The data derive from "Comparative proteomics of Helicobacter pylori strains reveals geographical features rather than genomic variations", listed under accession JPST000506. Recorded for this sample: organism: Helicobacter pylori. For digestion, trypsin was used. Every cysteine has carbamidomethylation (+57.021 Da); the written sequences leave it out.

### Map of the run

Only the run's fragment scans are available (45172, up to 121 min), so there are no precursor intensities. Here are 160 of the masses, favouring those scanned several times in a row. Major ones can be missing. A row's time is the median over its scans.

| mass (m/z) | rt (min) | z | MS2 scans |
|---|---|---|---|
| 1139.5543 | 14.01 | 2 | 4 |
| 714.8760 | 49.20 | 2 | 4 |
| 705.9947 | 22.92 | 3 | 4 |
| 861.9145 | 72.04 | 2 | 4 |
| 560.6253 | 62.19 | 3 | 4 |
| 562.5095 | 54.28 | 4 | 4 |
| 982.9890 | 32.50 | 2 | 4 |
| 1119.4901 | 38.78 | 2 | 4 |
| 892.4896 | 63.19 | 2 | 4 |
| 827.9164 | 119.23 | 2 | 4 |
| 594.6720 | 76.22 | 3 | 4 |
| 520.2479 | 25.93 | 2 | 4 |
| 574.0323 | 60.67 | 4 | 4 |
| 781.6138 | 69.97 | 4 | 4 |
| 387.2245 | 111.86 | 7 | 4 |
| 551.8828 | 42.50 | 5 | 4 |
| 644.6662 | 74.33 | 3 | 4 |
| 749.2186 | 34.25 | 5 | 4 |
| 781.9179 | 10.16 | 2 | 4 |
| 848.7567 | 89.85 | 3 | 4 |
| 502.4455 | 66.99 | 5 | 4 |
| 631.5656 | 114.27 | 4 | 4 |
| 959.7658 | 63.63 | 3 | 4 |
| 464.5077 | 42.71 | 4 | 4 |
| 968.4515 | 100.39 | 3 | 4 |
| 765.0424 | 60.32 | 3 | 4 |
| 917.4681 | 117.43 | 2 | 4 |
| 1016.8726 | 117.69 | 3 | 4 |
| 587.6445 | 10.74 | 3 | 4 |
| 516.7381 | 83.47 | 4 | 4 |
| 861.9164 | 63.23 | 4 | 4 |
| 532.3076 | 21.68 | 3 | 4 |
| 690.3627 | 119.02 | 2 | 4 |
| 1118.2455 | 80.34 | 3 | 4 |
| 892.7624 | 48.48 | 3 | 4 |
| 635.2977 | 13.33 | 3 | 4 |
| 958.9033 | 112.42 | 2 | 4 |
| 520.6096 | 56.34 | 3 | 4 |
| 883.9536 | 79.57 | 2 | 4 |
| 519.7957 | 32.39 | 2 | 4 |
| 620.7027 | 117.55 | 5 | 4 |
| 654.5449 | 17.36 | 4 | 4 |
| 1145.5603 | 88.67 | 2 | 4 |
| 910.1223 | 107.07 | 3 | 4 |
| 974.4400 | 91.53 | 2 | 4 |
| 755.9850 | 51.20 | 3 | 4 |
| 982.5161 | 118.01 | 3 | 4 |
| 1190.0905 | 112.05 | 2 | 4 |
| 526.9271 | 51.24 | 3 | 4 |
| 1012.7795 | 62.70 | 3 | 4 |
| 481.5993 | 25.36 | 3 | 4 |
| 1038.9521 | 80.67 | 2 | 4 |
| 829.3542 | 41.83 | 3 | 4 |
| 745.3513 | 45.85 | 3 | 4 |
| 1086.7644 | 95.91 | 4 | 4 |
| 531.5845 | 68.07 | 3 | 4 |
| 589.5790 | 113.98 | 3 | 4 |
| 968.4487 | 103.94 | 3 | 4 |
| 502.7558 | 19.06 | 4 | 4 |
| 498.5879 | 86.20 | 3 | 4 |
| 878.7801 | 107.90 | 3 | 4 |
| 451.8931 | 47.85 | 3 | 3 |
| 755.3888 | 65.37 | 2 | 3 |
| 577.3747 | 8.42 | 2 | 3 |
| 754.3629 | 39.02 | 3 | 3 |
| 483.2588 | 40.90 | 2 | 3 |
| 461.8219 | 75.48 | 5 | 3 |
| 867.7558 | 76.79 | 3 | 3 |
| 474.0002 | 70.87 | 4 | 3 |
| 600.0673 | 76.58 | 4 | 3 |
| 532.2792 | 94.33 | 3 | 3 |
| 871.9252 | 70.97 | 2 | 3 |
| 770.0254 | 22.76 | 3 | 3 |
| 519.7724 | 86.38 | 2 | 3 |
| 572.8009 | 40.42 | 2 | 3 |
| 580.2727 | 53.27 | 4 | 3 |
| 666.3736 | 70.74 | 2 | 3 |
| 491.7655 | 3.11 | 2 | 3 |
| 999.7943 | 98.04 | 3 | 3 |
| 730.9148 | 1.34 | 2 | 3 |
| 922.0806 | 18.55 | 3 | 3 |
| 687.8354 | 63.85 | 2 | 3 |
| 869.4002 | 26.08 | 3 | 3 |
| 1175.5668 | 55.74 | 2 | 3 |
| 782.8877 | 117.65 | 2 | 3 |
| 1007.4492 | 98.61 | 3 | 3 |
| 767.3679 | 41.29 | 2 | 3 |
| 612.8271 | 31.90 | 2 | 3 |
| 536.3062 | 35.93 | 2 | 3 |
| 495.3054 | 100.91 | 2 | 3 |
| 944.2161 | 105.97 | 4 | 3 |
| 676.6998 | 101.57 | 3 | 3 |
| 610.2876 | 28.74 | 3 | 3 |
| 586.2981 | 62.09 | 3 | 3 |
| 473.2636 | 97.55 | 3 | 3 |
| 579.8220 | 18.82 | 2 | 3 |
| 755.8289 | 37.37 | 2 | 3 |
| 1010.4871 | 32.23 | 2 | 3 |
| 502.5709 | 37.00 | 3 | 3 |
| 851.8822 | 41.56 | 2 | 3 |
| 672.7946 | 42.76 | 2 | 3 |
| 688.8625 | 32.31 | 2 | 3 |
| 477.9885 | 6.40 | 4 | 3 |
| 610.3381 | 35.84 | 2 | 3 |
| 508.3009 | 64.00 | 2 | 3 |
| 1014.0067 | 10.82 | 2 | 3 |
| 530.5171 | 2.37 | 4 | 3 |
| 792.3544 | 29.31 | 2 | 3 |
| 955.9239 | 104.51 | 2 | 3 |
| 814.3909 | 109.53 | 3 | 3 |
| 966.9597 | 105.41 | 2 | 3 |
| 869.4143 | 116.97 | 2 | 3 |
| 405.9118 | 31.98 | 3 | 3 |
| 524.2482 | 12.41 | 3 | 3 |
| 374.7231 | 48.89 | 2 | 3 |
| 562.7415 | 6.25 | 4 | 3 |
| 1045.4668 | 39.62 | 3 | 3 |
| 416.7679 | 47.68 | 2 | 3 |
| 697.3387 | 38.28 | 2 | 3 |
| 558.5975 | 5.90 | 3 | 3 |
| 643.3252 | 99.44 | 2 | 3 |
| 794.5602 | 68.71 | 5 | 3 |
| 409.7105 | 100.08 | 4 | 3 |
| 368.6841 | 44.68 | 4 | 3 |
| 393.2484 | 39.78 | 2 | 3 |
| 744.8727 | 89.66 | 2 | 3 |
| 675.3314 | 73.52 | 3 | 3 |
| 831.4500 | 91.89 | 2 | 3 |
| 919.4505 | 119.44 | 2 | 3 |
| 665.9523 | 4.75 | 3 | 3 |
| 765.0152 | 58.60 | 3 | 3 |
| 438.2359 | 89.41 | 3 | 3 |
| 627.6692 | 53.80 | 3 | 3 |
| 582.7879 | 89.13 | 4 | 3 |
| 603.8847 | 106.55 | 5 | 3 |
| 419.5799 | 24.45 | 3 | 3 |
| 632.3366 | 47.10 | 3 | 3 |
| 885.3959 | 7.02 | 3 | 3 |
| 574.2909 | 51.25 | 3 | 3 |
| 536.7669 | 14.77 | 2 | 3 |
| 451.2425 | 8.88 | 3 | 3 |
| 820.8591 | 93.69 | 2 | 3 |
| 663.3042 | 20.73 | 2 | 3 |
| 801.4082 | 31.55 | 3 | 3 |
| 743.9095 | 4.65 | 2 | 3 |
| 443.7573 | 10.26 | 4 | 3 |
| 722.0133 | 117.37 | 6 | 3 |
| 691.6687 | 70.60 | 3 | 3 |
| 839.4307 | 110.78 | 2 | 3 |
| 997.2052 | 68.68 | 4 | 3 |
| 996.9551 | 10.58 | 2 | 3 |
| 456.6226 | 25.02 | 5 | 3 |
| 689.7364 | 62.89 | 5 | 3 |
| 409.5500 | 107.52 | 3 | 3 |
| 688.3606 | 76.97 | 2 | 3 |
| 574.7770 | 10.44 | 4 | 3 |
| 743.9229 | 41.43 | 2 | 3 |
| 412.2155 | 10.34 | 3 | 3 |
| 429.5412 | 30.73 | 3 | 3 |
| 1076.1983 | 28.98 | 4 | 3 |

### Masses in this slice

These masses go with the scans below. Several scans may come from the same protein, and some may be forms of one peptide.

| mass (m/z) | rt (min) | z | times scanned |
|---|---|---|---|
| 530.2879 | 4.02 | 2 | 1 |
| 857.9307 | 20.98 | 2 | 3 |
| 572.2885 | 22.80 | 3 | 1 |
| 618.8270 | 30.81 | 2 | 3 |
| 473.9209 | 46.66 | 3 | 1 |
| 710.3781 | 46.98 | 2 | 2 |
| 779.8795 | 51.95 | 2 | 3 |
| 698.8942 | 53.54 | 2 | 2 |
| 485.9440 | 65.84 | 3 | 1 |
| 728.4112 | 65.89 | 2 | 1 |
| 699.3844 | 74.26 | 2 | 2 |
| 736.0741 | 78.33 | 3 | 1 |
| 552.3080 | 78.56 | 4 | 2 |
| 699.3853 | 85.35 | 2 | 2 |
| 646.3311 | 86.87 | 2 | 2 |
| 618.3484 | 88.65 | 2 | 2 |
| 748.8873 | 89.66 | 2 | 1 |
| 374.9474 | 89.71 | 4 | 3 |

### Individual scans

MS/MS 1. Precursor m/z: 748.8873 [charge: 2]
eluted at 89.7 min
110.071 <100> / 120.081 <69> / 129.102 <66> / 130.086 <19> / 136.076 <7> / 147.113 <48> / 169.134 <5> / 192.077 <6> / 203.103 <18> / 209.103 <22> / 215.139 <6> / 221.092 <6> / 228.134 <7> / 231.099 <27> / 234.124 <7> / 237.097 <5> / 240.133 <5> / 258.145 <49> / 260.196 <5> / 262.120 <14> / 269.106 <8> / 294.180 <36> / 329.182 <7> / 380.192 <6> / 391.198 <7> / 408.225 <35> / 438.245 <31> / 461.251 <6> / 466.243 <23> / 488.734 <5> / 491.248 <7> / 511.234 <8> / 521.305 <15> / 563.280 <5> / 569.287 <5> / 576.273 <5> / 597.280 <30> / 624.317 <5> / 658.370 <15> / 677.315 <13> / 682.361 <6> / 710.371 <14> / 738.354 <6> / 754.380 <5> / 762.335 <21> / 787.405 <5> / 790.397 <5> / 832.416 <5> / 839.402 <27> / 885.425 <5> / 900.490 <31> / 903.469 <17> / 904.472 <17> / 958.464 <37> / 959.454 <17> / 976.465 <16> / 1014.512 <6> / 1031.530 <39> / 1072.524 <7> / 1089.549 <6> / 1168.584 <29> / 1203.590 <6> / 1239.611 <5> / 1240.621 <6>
Candidate: SGIAHMLEHLNFK
Certainty: 99%
From: Zinc protease PqqE (pqqE, O25656)
Fragment ions: 147.113 y1+, 294.180 y2+, 408.225 y3+, 521.305 y4+, 658.370 y5+, 787.405 y6+, 900.490 y7+, 1031.530 y8+, 1168.584 y9+, 1239.611 y10+, 258.145 b3+, 329.182 b4+, 466.243 b5+, 597.280 b6+, 710.371 b7+, 839.402 b8+, 976.465 b9+, 488.734 b9++, 1089.549 b10+, 1203.590 b11+, 129.102 y1-H2O+, 130.086 y1-NH3+, 391.198 y3-NH3+, 1014.512 y8-NH3+, 240.133 b3-H2O+, 958.464 b9-H2O+, 438.245 a5+, 569.287 a6+, 209.103 internal-AH, 228.134 internal-LN, 234.124 internal-NF-CO, 262.120 internal-NF, 269.106 internal-HM, 380.192 internal-LEH, 511.234 internal-HMLE, 110.071 immonium H, 120.081 immonium F, 1240.621 y10+ M+1

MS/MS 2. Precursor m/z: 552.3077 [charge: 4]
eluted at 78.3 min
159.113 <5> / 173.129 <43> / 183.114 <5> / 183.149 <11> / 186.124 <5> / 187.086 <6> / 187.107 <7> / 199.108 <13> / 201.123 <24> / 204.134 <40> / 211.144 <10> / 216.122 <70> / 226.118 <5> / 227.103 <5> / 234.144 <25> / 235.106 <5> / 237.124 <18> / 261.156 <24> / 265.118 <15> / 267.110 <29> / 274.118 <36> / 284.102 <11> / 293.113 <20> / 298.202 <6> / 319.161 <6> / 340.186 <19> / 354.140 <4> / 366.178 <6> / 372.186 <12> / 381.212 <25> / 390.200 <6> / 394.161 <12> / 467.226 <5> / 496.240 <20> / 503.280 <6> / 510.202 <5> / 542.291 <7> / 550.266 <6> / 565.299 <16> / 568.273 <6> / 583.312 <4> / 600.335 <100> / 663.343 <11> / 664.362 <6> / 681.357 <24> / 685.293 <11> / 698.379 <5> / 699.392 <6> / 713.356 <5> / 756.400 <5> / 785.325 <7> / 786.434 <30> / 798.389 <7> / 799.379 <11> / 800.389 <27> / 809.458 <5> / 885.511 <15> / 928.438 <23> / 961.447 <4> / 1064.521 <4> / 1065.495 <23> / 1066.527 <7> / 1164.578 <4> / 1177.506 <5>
Candidate: HESITLKN[+0.9840]GLQVVSVPLENK
Certainty: 80%
Close rivals: HESITLKNGLQ[+0.9840]VVSVPLENK (confidence 10%)
From: a variant or close relative of Zinc protease PqqE (pqqE, O25656)
Fragment ions for the leading candidate: 261.156 y2+, 390.200 y3+, 503.280 y4+, 600.335 y5+, 699.392 y6+, 786.434 y7+, 885.511 y8+, 267.110 b2+, 354.140 b3+, 467.226 b4+, 568.273 b5+, 681.357 b6+, 809.458 b7+, 372.186 y3-H2O+, 187.086 y3-NH3++, 583.312 y5-NH3+, 550.266 b5-H2O+, 663.343 b6-H2O+, 340.186 internal-PLE

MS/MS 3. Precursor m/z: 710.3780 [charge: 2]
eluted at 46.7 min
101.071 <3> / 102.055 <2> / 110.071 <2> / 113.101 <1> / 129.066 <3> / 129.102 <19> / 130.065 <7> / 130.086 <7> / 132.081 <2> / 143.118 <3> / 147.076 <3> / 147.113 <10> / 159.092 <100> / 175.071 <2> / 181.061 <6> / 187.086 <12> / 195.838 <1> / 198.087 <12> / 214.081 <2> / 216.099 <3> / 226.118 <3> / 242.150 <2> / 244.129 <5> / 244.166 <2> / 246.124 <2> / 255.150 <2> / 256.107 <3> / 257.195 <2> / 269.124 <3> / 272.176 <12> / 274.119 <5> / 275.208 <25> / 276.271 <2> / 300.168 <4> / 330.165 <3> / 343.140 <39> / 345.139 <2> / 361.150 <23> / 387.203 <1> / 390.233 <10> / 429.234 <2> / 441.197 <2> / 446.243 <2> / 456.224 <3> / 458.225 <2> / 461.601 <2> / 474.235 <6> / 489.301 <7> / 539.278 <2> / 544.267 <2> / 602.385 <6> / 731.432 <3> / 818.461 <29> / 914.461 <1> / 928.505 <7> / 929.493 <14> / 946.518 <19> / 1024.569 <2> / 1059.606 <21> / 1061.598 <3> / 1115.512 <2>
Candidate: SSWLQSELVDKK
Certainty: 99%
From: Zinc protease PqqE (pqqE, O25656)
Fragment ions: 147.113 y1+, 275.208 y2+, 390.233 y3+, 489.301 y4+, 602.385 y5+, 731.432 y6+, 818.461 y7+, 946.518 y8+, 1059.606 y9+, 175.071 b2+, 361.150 b3+, 474.235 b4+, 129.102 y1-H2O+, 130.086 y1-NH3+, 257.195 y2-H2O+, 928.505 y8-H2O+, 929.493 y8-NH3+, 343.140 b3-H2O+, 456.224 b4-H2O+, 147.076 a2+, 446.243 a4+, 198.087 internal-QS-H2O, 216.099 internal-QS, 242.150 internal-LQ, 244.129 internal-DK, 246.124 internal-SW-CO, 256.107 internal-SW-H2O, 272.176 internal-WL-CO, 274.119 internal-SW, 300.168 internal-WL, 330.165 internal-SEL, 345.139 internal-QSE, 387.203 internal-SWL, 429.234 internal-SELV, 458.225 internal-LQSE, 101.071 immonium Q, 102.055 immonium E, 159.092 immonium W

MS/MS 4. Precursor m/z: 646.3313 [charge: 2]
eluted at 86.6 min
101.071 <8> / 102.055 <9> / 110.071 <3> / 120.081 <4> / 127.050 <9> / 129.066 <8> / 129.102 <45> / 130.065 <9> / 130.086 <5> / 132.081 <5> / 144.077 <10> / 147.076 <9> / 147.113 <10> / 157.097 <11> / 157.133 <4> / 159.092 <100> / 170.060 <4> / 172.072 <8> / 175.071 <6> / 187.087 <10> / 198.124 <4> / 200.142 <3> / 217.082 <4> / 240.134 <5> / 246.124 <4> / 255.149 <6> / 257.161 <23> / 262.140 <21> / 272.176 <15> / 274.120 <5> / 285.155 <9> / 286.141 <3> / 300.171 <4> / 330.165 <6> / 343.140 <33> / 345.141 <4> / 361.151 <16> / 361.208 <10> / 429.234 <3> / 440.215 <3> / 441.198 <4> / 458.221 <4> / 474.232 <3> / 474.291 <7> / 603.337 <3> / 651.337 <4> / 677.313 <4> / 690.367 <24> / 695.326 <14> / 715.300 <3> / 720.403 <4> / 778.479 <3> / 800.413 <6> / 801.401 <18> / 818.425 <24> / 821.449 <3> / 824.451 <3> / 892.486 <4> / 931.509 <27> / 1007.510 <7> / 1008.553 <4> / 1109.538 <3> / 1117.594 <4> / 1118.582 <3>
Relative to scan 3, the neutral mass is about 128.09 Da lighter. Shared peaks include scan 3's b2+, b3+, b4+ and y1+. Moved by the same mass: that scan's y3+ to 262.140 (y2+ here), y4+ to 361.208 (y3+ here), y5+ to 474.291 (y4+ here), y6+ to 603.337 (y5+ here), y7+ to 690.367 (y6+ here).
Candidate: SSWLQSELVDK
Certainty: 99%
From: Zinc protease PqqE (pqqE, O25656)
Fragment ions: 147.113 y1+, 262.140 y2+, 361.208 y3+, 474.291 y4+, 603.337 y5+, 690.367 y6+, 818.425 y7+, 931.509 y8+, 1117.594 y9+, 175.071 b2+, 361.151 b3+, 474.232 b4+, 129.102 y1-H2O+, 130.086 y1-NH3+, 800.413 y7-H2O+, 801.401 y7-NH3+, 343.140 b3-H2O+, 147.076 a2+, 217.082 internal-SE, 246.124 internal-SW-CO, 272.176 internal-WL-CO, 274.120 internal-SW, 300.171 internal-WL, 330.165 internal-SEL, 345.141 internal-QSE, 429.234 internal-SELV, 458.221 internal-LQSE, 101.071 immonium Q, 102.055 immonium E, 159.092 immonium W

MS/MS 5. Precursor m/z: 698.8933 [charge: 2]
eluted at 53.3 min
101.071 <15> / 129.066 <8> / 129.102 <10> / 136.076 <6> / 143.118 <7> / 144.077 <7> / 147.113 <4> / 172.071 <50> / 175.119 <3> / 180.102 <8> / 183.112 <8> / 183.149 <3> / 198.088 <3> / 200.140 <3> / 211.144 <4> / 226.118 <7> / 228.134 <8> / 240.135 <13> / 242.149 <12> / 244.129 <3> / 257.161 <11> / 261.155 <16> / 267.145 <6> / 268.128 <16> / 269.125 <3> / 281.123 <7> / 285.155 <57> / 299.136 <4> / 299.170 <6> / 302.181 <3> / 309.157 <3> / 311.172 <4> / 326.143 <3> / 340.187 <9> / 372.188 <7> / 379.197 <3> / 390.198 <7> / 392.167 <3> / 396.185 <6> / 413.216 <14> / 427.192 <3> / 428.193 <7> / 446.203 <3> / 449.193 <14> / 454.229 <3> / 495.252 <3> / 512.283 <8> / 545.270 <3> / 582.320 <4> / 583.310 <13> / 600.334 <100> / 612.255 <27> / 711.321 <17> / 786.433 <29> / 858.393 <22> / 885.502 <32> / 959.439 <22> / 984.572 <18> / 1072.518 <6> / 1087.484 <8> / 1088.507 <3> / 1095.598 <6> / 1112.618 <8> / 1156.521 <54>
Candidate: NGLQVVSVPLENK
Certainty: 99%
From: Zinc protease PqqE (pqqE, O25656)
Fragment ions: 147.113 y1+, 261.155 y2+, 390.198 y3+, 600.334 y5+, 786.433 y7+, 885.502 y8+, 984.572 y9+, 172.071 b2+, 285.155 b3+, 413.216 b4+, 512.283 b5+, 129.102 y1-H2O+, 244.129 y2-NH3+, 372.188 y3-H2O+, 582.320 y5-H2O+, 583.310 y5-NH3+, 1095.598 y10-NH3+, 267.145 b3-H2O+, 268.128 b3-NH3+, 396.185 b4-NH3+, 495.252 b5-NH3+, 144.077 a2+, 257.161 a3+, 183.149 internal-PL-CO, 200.140 internal-QV-CO, 211.144 internal-PL, 228.134 internal-QV, 242.149 internal-LQ, 299.170 internal-GLQ, 340.187 internal-PLE, 454.229 internal-PLEN, 101.071 immonium Q

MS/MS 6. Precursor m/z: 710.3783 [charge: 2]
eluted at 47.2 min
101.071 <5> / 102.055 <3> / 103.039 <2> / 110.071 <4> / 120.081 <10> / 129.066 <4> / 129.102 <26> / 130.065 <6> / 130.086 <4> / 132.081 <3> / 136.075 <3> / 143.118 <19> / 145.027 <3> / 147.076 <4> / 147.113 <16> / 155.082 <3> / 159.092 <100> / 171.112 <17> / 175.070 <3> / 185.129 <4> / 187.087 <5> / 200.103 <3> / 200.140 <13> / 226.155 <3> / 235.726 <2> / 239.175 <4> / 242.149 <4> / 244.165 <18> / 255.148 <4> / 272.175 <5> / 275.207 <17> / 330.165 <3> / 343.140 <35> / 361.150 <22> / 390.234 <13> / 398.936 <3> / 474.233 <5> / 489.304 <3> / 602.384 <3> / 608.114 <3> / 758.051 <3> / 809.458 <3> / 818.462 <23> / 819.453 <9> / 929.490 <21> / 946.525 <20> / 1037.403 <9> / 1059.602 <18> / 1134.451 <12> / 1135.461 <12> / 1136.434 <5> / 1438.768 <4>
Same precursor as scan 3. Shared peaks include scan 3's y1+, y2+, y3+, y4+, y5+, y7+, y8+ and y9+.
Candidate: SSWLQSELVDKK
Certainty: 99%
From: Zinc protease PqqE (pqqE, O25656)
Fragment ions: 147.113 y1+, 275.207 y2+, 390.234 y3+, 489.304 y4+, 602.384 y5+, 818.462 y7+, 946.525 y8+, 1059.602 y9+, 175.070 b2+, 361.150 b3+, 474.233 b4+, 129.102 y1-H2O+, 130.086 y1-NH3+, 929.490 y8-NH3+, 343.140 b3-H2O+, 147.076 a2+, 242.149 internal-LQ, 330.165 internal-SEL, 101.071 immonium Q, 102.055 immonium E, 159.092 immonium W

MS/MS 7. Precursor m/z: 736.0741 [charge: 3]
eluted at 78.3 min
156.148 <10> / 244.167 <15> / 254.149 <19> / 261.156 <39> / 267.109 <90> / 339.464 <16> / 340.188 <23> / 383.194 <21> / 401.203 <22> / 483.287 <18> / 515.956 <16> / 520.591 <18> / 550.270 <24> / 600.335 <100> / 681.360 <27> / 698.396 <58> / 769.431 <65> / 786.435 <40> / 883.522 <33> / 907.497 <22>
Relative to scan 5, the neutral mass is about 809.43 Da heavier. The peaks in common include that scan's y2+, y5+ and y7+.
Candidate: HESITLKN[+0.9840]GLQVVSVPLENK
Certainty: 80%
Close rivals: HESITLKNGLQ[+0.9840]VVSVPLENK (confidence 5%)
From: a variant or close relative of Zinc protease PqqE (pqqE, O25656)
Fragment ions for the leading candidate: 261.156 y2+, 600.335 y5+, 786.435 y7+, 267.109 b2+, 681.360 b6+, 340.188 internal-PLE

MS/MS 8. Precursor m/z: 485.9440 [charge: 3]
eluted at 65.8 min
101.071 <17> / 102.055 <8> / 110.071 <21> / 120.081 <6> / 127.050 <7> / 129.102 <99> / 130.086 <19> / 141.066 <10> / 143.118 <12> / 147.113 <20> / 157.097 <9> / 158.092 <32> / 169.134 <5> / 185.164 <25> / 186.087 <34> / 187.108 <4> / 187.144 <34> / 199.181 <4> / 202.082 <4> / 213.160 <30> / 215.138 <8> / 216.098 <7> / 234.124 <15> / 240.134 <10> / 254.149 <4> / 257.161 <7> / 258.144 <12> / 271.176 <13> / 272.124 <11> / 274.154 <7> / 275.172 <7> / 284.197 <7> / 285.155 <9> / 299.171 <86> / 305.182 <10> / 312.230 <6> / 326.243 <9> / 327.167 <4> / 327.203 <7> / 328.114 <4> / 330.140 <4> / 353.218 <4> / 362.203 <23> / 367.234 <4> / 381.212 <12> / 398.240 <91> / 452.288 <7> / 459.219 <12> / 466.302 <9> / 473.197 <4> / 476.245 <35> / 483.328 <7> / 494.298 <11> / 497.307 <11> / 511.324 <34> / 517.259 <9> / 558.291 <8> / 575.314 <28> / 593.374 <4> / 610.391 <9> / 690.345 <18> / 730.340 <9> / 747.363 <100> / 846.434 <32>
Candidate: NAIVLVVGDVNSQK
Certainty: 99%
From: Zinc protease PqqE (pqqE, O25656)
Fragment ions: 147.113 y1+, 275.172 y2+, 362.203 y3+, 476.245 y4+, 575.314 y5+, 690.345 y6+, 747.363 y7+, 846.434 y8+, 186.087 b2+, 299.171 b3+, 398.240 b4+, 511.324 b5+, 610.391 b6+, 129.102 y1-H2O+, 130.086 y1-NH3+, 257.161 y2-H2O+, 258.144 y2-NH3+, 459.219 y4-NH3+, 558.291 y5-NH3+, 730.340 y7-NH3+, 381.212 b4-NH3+, 494.298 b5-NH3+, 158.092 a2+, 271.176 a3+, 483.328 a5+, 157.097 internal-VG, 185.164 internal-IV-CO, 202.082 internal-NS, 213.160 internal-IV, 216.098 internal-SQ, 272.124 internal-VGD, 284.197 internal-AIV, 312.230 internal-VLV, 326.243 internal-IVL, 330.140 internal-NSQ, 101.071 immonium Q

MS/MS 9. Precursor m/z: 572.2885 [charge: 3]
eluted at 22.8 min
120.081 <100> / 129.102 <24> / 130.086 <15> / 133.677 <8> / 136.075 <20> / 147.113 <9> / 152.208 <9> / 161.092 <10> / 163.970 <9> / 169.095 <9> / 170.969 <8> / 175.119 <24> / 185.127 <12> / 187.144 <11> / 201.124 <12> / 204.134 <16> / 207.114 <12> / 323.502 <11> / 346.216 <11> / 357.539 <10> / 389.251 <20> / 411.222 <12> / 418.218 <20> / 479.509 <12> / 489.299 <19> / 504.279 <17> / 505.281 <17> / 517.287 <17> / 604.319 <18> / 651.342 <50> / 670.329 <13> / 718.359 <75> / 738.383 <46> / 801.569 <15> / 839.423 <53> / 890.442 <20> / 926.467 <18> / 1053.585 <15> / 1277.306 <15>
Candidate: RFGGVSNASTSFDITR
Certainty: 50%
Close rivals: RFGGVSNASTSFDLTR (confidence 50%)
From: Zinc protease PqqE (pqqE, O25656)
Fragment ions for the leading candidate: 175.119 y1+, 389.251 y3+, 504.279 y4+, 651.342 y5+, 738.383 y6+, 839.423 y7+, 926.467 y8+, 418.218 b4+, 517.287 b5+, 604.319 b6+, 718.359 b7+, 120.081 immonium F

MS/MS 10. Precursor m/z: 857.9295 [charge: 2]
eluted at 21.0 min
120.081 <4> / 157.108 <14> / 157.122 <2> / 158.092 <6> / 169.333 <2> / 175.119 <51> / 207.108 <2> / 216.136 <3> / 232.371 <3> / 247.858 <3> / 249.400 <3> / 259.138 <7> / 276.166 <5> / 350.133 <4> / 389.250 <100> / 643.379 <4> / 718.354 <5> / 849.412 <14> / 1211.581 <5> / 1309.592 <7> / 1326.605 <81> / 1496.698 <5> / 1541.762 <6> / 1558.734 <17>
Candidate: RFGGVSNASTSFDITR
Certainty: 45%
Close rivals: RFGGVSNASTSFDLTR (confidence 45%)
From: Zinc protease PqqE (pqqE, O25656)
Fragment ions for the leading candidate: 175.119 y1+, 276.166 y2+, 389.250 y3+, 1558.734 y15+, 718.354 b7+, 1211.581 b12+, 1326.605 b13+, 157.108 y1-H2O+, 158.092 y1-NH3+, 259.138 y2-NH3+, 1309.592 b13-NH3+, 849.412 prec-NH3++, 350.133 internal-SFD, 120.081 immonium F

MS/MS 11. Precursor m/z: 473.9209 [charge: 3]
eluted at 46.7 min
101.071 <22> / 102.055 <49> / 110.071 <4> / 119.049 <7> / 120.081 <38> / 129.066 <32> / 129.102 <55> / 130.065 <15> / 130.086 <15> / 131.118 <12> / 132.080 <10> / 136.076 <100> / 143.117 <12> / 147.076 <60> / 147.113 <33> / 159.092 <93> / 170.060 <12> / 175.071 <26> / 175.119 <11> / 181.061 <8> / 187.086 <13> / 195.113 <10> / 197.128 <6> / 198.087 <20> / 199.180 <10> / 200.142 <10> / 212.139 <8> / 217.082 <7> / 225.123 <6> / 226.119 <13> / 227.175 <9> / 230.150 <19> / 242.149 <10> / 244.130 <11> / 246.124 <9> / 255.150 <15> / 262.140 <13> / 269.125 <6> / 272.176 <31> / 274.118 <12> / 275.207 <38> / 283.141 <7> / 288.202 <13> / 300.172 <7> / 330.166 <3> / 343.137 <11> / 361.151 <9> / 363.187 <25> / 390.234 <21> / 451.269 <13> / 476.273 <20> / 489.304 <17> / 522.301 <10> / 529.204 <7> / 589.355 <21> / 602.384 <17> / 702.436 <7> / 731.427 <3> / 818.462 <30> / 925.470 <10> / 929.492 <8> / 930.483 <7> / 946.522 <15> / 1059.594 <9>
The same neutral mass as scan 3, in a different charge state and at about the same time. The peaks in common include that scan's y2+, y3+, y4+, y5+, y6+, y7+, y8+ and y9+.
Candidate: SSWLQSELVDKK
Certainty: 99%
From: Zinc protease PqqE (pqqE, O25656)
Fragment ions: 147.113 y1+, 275.207 y2+, 390.234 y3+, 489.304 y4+, 602.384 y5+, 731.427 y6+, 818.462 y7+, 946.522 y8+, 1059.594 y9+, 175.071 b2+, 361.151 b3+, 129.102 y1-H2O+, 130.086 y1-NH3+, 929.492 y8-NH3+, 343.137 b3-H2O+, 147.076 a2+, 330.166 internal-SEL, 101.071 immonium Q, 102.055 immonium E, 159.092 immonium W

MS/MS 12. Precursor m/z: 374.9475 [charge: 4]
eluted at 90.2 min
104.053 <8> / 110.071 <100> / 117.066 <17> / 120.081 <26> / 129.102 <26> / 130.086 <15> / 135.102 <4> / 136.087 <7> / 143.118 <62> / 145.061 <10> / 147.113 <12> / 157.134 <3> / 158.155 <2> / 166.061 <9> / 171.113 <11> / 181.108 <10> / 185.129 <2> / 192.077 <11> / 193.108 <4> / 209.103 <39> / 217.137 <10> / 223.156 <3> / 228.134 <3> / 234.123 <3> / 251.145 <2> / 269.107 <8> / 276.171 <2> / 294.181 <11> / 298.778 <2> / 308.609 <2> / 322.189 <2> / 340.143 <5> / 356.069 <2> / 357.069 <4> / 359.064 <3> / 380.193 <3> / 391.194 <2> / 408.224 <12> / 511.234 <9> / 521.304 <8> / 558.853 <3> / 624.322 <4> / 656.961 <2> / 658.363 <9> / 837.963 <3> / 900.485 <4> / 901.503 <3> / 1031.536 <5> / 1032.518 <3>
Same neutral mass as scan 1, at another charge. The peaks in common include that scan's y1+, y2+, y3+, y4+, y5+, y7+ and y8+.
Candidate: SGIAHMLEHLNFK
Certainty: 99%
From: Zinc protease PqqE (pqqE, O25656)
Fragment ions: 147.113 y1+, 294.181 y2+, 408.224 y3+, 521.304 y4+, 658.363 y5+, 900.485 y7+, 1031.536 y8+, 145.061 b2+, 129.102 y1-H2O+, 130.086 y1-NH3+, 276.171 y2-H2O+, 391.194 y3-NH3+, 117.066 a2+, 143.118 internal-GI-CO, 157.134 internal-IA-CO, 171.113 internal-GI, 181.108 internal-AH-CO, 185.129 internal-IA, 209.103 internal-AH, 228.134 internal-LN, 269.107 internal-HM, 322.189 internal-IAH, 340.143 internal-AHM, 380.193 internal-LEH, 511.234 internal-HMLE, 104.053 immonium M, 110.071 immonium H, 120.081 immonium F

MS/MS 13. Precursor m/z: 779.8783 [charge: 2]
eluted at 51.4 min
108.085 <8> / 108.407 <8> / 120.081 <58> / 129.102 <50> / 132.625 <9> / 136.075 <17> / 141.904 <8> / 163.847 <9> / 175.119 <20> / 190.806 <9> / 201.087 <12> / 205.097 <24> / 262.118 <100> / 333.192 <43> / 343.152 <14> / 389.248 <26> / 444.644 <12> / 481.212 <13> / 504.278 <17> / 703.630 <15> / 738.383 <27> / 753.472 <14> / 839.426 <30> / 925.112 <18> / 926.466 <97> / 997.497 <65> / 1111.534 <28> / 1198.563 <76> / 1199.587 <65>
Candidate: FGGVSNASTSFDITR
Certainty: 50%
Close rivals: FGGVSNASTSFDLTR (confidence 50%)
From: Zinc protease PqqE (pqqE, O25656)
Fragment ions for the leading candidate: 175.119 y1+, 389.248 y3+, 504.278 y4+, 738.383 y6+, 839.426 y7+, 926.466 y8+, 997.497 y9+, 1111.534 y10+, 1198.563 y11+, 205.097 b2+, 262.118 b3+, 120.081 immonium F

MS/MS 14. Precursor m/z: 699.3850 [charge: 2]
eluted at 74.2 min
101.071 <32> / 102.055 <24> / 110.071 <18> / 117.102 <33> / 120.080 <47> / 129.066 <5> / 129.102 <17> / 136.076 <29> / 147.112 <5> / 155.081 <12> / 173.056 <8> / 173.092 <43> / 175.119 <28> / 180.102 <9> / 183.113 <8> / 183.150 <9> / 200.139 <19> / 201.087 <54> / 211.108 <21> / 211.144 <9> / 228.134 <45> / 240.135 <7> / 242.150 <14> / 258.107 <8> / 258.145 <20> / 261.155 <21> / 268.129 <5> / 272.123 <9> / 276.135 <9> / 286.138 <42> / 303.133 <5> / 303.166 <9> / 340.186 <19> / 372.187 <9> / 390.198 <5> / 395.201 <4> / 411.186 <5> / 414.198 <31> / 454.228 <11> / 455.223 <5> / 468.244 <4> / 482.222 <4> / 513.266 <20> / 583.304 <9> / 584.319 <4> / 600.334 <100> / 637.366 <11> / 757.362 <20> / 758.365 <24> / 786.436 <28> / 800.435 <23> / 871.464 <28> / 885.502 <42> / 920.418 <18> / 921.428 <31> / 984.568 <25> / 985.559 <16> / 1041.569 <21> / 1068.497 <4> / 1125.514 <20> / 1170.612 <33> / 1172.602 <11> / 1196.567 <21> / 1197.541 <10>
Against scan 5, the neutral mass is about 0.98 Da heavier. Recurring here: scan 5's y1+, y2+, y3+, y5+, y7+, y8+ and y9+. Moved by the same mass: scan 5's b2+ to 173.056, b3+ to 286.138, b4+ to 414.198, b5+ to 513.266.
Candidate: N[+0.9840]GLQVVSVPLENK
Certainty: 98%
From: Zinc protease PqqE (pqqE, O25656)
Fragment ions: 147.112 y1+, 261.155 y2+, 390.198 y3+, 600.334 y5+, 786.436 y7+, 885.502 y8+, 984.568 y9+, 173.056 b2+, 286.138 b3+, 414.198 b4+, 513.266 b5+, 129.102 y1-H2O+, 372.187 y3-H2O+, 583.304 y5-NH3+, 268.129 b3-H2O+, 258.145 a3+, 340.186 internal-PLE, 454.228 internal-PLEN, 101.071 immonium Q, 102.055 immonium E

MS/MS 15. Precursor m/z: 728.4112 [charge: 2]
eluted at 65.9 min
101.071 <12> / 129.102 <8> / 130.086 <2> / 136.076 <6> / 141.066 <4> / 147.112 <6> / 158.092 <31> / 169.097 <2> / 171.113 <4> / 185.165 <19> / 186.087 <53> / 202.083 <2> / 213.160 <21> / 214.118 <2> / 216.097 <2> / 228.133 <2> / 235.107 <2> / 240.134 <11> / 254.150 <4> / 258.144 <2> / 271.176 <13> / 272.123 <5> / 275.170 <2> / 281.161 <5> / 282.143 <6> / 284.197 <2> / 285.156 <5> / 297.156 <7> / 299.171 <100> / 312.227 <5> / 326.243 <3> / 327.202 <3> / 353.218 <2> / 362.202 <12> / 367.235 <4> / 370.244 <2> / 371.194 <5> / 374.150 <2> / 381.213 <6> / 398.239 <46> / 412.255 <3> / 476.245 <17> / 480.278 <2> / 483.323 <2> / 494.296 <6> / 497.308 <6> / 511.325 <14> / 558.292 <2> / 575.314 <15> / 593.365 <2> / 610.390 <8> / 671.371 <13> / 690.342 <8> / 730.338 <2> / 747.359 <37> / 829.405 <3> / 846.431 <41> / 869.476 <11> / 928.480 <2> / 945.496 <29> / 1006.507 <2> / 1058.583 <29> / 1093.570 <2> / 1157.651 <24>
Same neutral mass as scan 8, at another charge and at about the same time. The peaks in common include scan 8's y1+, y2+, y3+, y4+, y5+, y6+, y7+ and y8+.
Candidate: NAIVLVVGDVNSQK
Certainty: 99%
From: Zinc protease PqqE (pqqE, O25656)
Fragment ions: 147.112 y1+, 275.170 y2+, 362.202 y3+, 476.245 y4+, 575.314 y5+, 690.342 y6+, 747.359 y7+, 846.431 y8+, 945.496 y9+, 1058.583 y10+, 1157.651 y11+, 186.087 b2+, 299.171 b3+, 398.239 b4+, 511.325 b5+, 610.390 b6+, 129.102 y1-H2O+, 130.086 y1-NH3+, 258.144 y2-NH3+, 558.292 y5-NH3+, 730.338 y7-NH3+, 829.405 y8-NH3+, 928.480 y9-NH3+, 281.161 b3-H2O+, 282.143 b3-NH3+, 381.213 b4-NH3+, 494.296 b5-NH3+, 593.365 b6-NH3+, 158.092 a2+, 271.176 a3+, 370.244 a4+, 185.165 internal-IV-CO, 202.083 internal-NS, 213.160 internal-IV, 214.118 internal-VN, 216.097 internal-SQ, 272.123 internal-VGD, 284.197 internal-AIV, 312.227 internal-VLV, 326.243 internal-IVL, 371.194 internal-VVGD, 101.071 immonium Q

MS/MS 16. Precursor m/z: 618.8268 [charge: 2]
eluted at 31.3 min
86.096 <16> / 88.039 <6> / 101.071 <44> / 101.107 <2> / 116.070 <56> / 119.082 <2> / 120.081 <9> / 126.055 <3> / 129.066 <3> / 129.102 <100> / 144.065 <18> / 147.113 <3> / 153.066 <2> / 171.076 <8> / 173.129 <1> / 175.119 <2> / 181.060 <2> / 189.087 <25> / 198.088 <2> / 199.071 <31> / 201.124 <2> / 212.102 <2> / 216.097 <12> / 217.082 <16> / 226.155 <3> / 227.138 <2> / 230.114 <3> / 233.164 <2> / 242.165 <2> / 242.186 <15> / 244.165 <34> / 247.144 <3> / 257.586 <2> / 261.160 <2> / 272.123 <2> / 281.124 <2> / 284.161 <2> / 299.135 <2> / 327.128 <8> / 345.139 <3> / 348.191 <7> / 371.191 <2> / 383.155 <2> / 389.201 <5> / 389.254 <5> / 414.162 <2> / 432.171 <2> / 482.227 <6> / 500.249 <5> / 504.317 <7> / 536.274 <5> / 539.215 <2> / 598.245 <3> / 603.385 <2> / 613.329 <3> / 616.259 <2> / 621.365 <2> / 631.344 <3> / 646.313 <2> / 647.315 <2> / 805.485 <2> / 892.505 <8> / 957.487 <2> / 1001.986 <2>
Candidate: DTQSTTVFLKP
Certainty: 99%
From: Zinc protease PqqE (pqqE, O25656)
Fragment ions: 116.070 y1+, 244.165 y2+, 504.317 y4+, 603.385 y5+, 805.485 y7+, 892.505 y8+, 217.082 b2+, 345.139 b3+, 432.171 b4+, 226.155 y2-H2O+, 227.138 y2-NH3+, 199.071 b2-H2O+, 327.128 b3-H2O+, 414.162 b4-H2O+, 616.259 b6-H2O+, 88.039 a1+, 189.087 a2+, 173.129 internal-TV-CO, 198.088 internal-QS-H2O, 201.124 internal-TV, 212.102 internal-TQ-H2O, 216.097 internal-QS, 230.114 internal-TQ, 233.164 internal-FL-CO, 242.186 internal-LK, 247.144 internal-VF, 261.160 internal-FL, 348.191 internal-TVF, 389.201 internal-STTV, 389.254 internal-FLK, 86.096 immonium L/I, 101.071 immonium Q, 101.107 immonium K, 120.081 immonium F

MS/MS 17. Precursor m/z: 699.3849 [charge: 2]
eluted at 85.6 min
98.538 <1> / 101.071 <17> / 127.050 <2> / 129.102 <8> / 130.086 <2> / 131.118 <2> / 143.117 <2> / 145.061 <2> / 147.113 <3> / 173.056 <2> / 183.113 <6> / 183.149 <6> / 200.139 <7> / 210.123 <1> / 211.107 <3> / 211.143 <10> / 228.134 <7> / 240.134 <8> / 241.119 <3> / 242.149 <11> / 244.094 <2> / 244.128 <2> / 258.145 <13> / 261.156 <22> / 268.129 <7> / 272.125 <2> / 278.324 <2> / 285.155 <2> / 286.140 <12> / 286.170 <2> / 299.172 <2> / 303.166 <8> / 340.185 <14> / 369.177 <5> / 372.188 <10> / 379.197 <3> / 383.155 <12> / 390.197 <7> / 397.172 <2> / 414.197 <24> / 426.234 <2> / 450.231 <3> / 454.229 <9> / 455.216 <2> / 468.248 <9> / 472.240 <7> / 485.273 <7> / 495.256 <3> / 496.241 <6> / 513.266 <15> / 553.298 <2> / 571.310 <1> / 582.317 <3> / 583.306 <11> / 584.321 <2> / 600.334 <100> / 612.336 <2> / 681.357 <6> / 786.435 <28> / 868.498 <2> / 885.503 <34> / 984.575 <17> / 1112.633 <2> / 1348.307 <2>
Same precursor as scan 14, but 11 min later. Shared peaks include scan 14's b5+, y1+, y2+, y3+, y5+, y7+, y8+ and y9+.
Candidate: N[+0.9840]GLQVVSVPLENK
Certainty: 98%
From: Zinc protease PqqE (pqqE, O25656)
Fragment ions: 147.113 y1+, 261.156 y2+, 390.197 y3+, 600.334 y5+, 786.435 y7+, 885.503 y8+, 984.575 y9+, 1112.633 y10+, 173.056 b2+, 286.140 b3+, 414.197 b4+, 513.266 b5+, 612.336 b6+, 129.102 y1-H2O+, 130.086 y1-NH3+, 244.128 y2-NH3+, 372.188 y3-H2O+, 485.273 y4-H2O+, 583.306 y5-NH3+, 268.129 b3-H2O+, 397.172 b4-NH3+, 495.256 b5-H2O+, 496.241 b5-NH3+, 681.357 b7-H2O+, 145.061 a2+, 258.145 a3+, 183.149 internal-PL-CO, 200.139 internal-QV-CO, 211.143 internal-PL, 228.134 internal-QV, 242.149 internal-LQ, 244.094 internal-EN, 299.172 internal-GLQ, 340.185 internal-PLE, 454.229 internal-PLEN, 101.071 immonium Q

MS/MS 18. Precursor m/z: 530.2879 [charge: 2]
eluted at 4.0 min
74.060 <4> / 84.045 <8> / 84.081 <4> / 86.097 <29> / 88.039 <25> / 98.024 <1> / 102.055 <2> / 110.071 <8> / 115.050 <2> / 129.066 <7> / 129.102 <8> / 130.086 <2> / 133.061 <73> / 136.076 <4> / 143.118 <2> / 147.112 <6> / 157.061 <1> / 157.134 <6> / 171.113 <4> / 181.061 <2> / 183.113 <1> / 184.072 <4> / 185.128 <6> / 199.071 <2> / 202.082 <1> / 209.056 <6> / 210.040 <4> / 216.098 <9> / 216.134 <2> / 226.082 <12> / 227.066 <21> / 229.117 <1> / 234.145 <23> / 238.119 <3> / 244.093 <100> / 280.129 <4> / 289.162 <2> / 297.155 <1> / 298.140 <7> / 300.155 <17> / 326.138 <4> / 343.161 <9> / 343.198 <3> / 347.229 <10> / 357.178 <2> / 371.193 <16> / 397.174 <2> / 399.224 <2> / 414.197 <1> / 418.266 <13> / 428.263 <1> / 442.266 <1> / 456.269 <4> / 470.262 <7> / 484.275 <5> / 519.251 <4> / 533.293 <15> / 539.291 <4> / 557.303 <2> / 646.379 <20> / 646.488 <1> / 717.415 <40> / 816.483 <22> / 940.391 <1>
Candidate: DQVALDALSK
Certainty: 99%
From: a variant or close relative of Zinc protease PqqE (pqqE, O25656)
Fragment ions: 147.112 y1+, 234.145 y2+, 347.229 y3+, 418.266 y4+, 533.293 y5+, 646.379 y6+, 717.415 y7+, 816.483 y8+, 244.093 b2+, 343.161 b3+, 414.197 b4+, 129.102 y1-H2O+, 130.086 y1-NH3+, 216.134 y2-H2O+, 226.082 b2-H2O+, 227.066 b2-NH3+, 326.138 b3-NH3+, 397.174 b4-NH3+, 88.039 a1+, 216.098 a2+, 143.118 internal-VA-CO, 157.134 internal-AL-CO, 171.113 internal-VA, 185.128 internal-AL, 229.117 internal-LD, 300.155 internal-ALD, 371.193 internal-ALDA, 399.224 internal-VALD, 84.045 immonium Q-NH3, 84.081 immonium K-NH3, 86.097 immonium L/I

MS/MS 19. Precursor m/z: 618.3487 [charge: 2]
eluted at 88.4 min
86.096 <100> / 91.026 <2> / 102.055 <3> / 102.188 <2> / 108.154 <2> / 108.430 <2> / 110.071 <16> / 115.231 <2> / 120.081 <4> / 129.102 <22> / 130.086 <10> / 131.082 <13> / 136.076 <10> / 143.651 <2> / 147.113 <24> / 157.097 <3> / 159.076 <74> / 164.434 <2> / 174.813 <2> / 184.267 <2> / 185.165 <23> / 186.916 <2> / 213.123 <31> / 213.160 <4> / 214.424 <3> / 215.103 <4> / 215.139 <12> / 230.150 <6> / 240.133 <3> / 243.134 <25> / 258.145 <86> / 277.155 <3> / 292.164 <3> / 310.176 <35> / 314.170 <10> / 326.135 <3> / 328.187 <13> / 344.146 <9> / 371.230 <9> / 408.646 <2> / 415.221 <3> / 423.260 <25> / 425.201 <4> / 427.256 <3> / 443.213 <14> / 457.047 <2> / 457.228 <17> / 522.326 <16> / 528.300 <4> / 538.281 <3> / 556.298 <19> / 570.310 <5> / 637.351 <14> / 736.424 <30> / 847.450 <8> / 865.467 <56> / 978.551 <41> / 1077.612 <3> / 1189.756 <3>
Candidate: TGVIEVDVLYK
Certainty: 99%
From: Zinc protease PqqE (pqqE, O25656)
Fragment ions: 147.113 y1+, 310.176 y2+, 423.260 y3+, 522.326 y4+, 637.351 y5+, 736.424 y6+, 865.467 y7+, 978.551 y8+, 1077.612 y9+, 159.076 b2+, 258.145 b3+, 371.230 b4+, 129.102 y1-H2O+, 130.086 y1-NH3+, 292.164 y2-H2O+, 847.450 y7-H2O+, 240.133 b3-H2O+, 131.082 a2+, 230.150 a3+, 157.097 internal-GV, 185.165 internal-VI-CO, 213.160 internal-VI, 215.103 internal-VD, 215.139 internal-IE-CO, 243.134 internal-IE, 277.155 internal-LY, 314.170 internal-VDV, 326.135 internal-EVD-H2O, 328.187 internal-DVL, 344.146 internal-EVD, 427.256 internal-VDVL, 443.213 internal-EVDV, 457.228 internal-IEVD, 86.096 immonium L/I, 102.055 immonium E, 136.076 immonium Y

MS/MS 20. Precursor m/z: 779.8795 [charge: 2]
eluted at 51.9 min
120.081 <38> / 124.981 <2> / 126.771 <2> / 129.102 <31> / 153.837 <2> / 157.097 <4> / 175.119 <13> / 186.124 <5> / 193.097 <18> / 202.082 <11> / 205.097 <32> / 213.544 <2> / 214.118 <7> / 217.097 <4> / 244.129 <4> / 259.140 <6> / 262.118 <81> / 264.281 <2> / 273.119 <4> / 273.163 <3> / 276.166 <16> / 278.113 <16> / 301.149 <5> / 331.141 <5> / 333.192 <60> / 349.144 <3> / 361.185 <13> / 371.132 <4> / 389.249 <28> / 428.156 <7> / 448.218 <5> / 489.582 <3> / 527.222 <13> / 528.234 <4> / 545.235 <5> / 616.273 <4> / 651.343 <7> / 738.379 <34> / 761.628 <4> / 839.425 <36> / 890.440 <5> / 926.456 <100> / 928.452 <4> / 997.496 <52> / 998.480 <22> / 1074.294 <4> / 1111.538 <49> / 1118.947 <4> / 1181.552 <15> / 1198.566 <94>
Candidate: FGGVSNASTSFDITR
Certainty: 50%
Close rivals: FGGVSNASTSFDLTR (confidence 50%)
From: Zinc protease PqqE (pqqE, O25656)
Fragment ions for the leading candidate: 175.119 y1+, 276.166 y2+, 389.249 y3+, 651.343 y5+, 738.379 y6+, 839.425 y7+, 926.456 y8+, 997.496 y9+, 1111.538 y10+, 1198.566 y11+, 205.097 b2+, 262.118 b3+, 361.185 b4+, 448.218 b5+, 259.140 y2-NH3+, 545.235 b6-NH3+, 616.273 b7-NH3+, 333.192 a4+, 129.102 internal-GV-CO, 157.097 internal-GV, 202.082 internal-SN, 214.118 internal-GGV, 244.129 internal-GVS, 273.119 internal-SNA, 301.149 internal-VSN, 120.081 immonium F

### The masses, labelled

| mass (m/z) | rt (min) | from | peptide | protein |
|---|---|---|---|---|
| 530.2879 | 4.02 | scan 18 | DQVALDALSK | a variant or close relative of pqqE |
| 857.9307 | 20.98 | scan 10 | RFGGVSNASTSFDITR (I or L uncertain) | pqqE |
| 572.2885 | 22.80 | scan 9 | RFGGVSNASTSFDITR (I or L uncertain) | pqqE |
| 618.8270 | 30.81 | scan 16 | DTQSTTVFLKP | pqqE |
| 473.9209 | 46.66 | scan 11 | SSWLQSELVDKK | pqqE |
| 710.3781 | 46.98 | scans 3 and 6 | SSWLQSELVDKK | pqqE |
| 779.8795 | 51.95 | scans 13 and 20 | FGGVSNASTSFDITR (I or L uncertain) | pqqE |
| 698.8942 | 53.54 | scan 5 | NGLQVVSVPLENK | pqqE |
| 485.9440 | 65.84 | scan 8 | NAIVLVVGDVNSQK | pqqE |
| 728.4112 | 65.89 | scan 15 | NAIVLVVGDVNSQK | pqqE |
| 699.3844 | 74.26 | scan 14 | N[+0.9840]GLQVVSVPLENK | pqqE |
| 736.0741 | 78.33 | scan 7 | HESITLKN[+0.9840]GLQVVSVPLENK (uncertain) | a variant or close relative of pqqE |
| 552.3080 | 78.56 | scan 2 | HESITLKN[+0.9840]GLQVVSVPLENK (uncertain) | a variant or close relative of pqqE |
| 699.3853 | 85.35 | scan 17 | N[+0.9840]GLQVVSVPLENK | pqqE |
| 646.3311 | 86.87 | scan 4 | SSWLQSELVDK | pqqE |
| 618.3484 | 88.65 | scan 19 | TGVIEVDVLYK | pqqE |
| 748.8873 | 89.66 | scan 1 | SGIAHMLEHLNFK | pqqE |
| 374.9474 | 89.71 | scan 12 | SGIAHMLEHLNFK | pqqE |

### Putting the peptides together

- Scans 1, 2, 3, 4, 5, 6, 7, 8, 9, 10, 11, 12, 13, 14, 15, 16, 17, 18, 19 and 20: 11 peptides of Zinc protease PqqE (pqqE, O25656) or of its close relatives.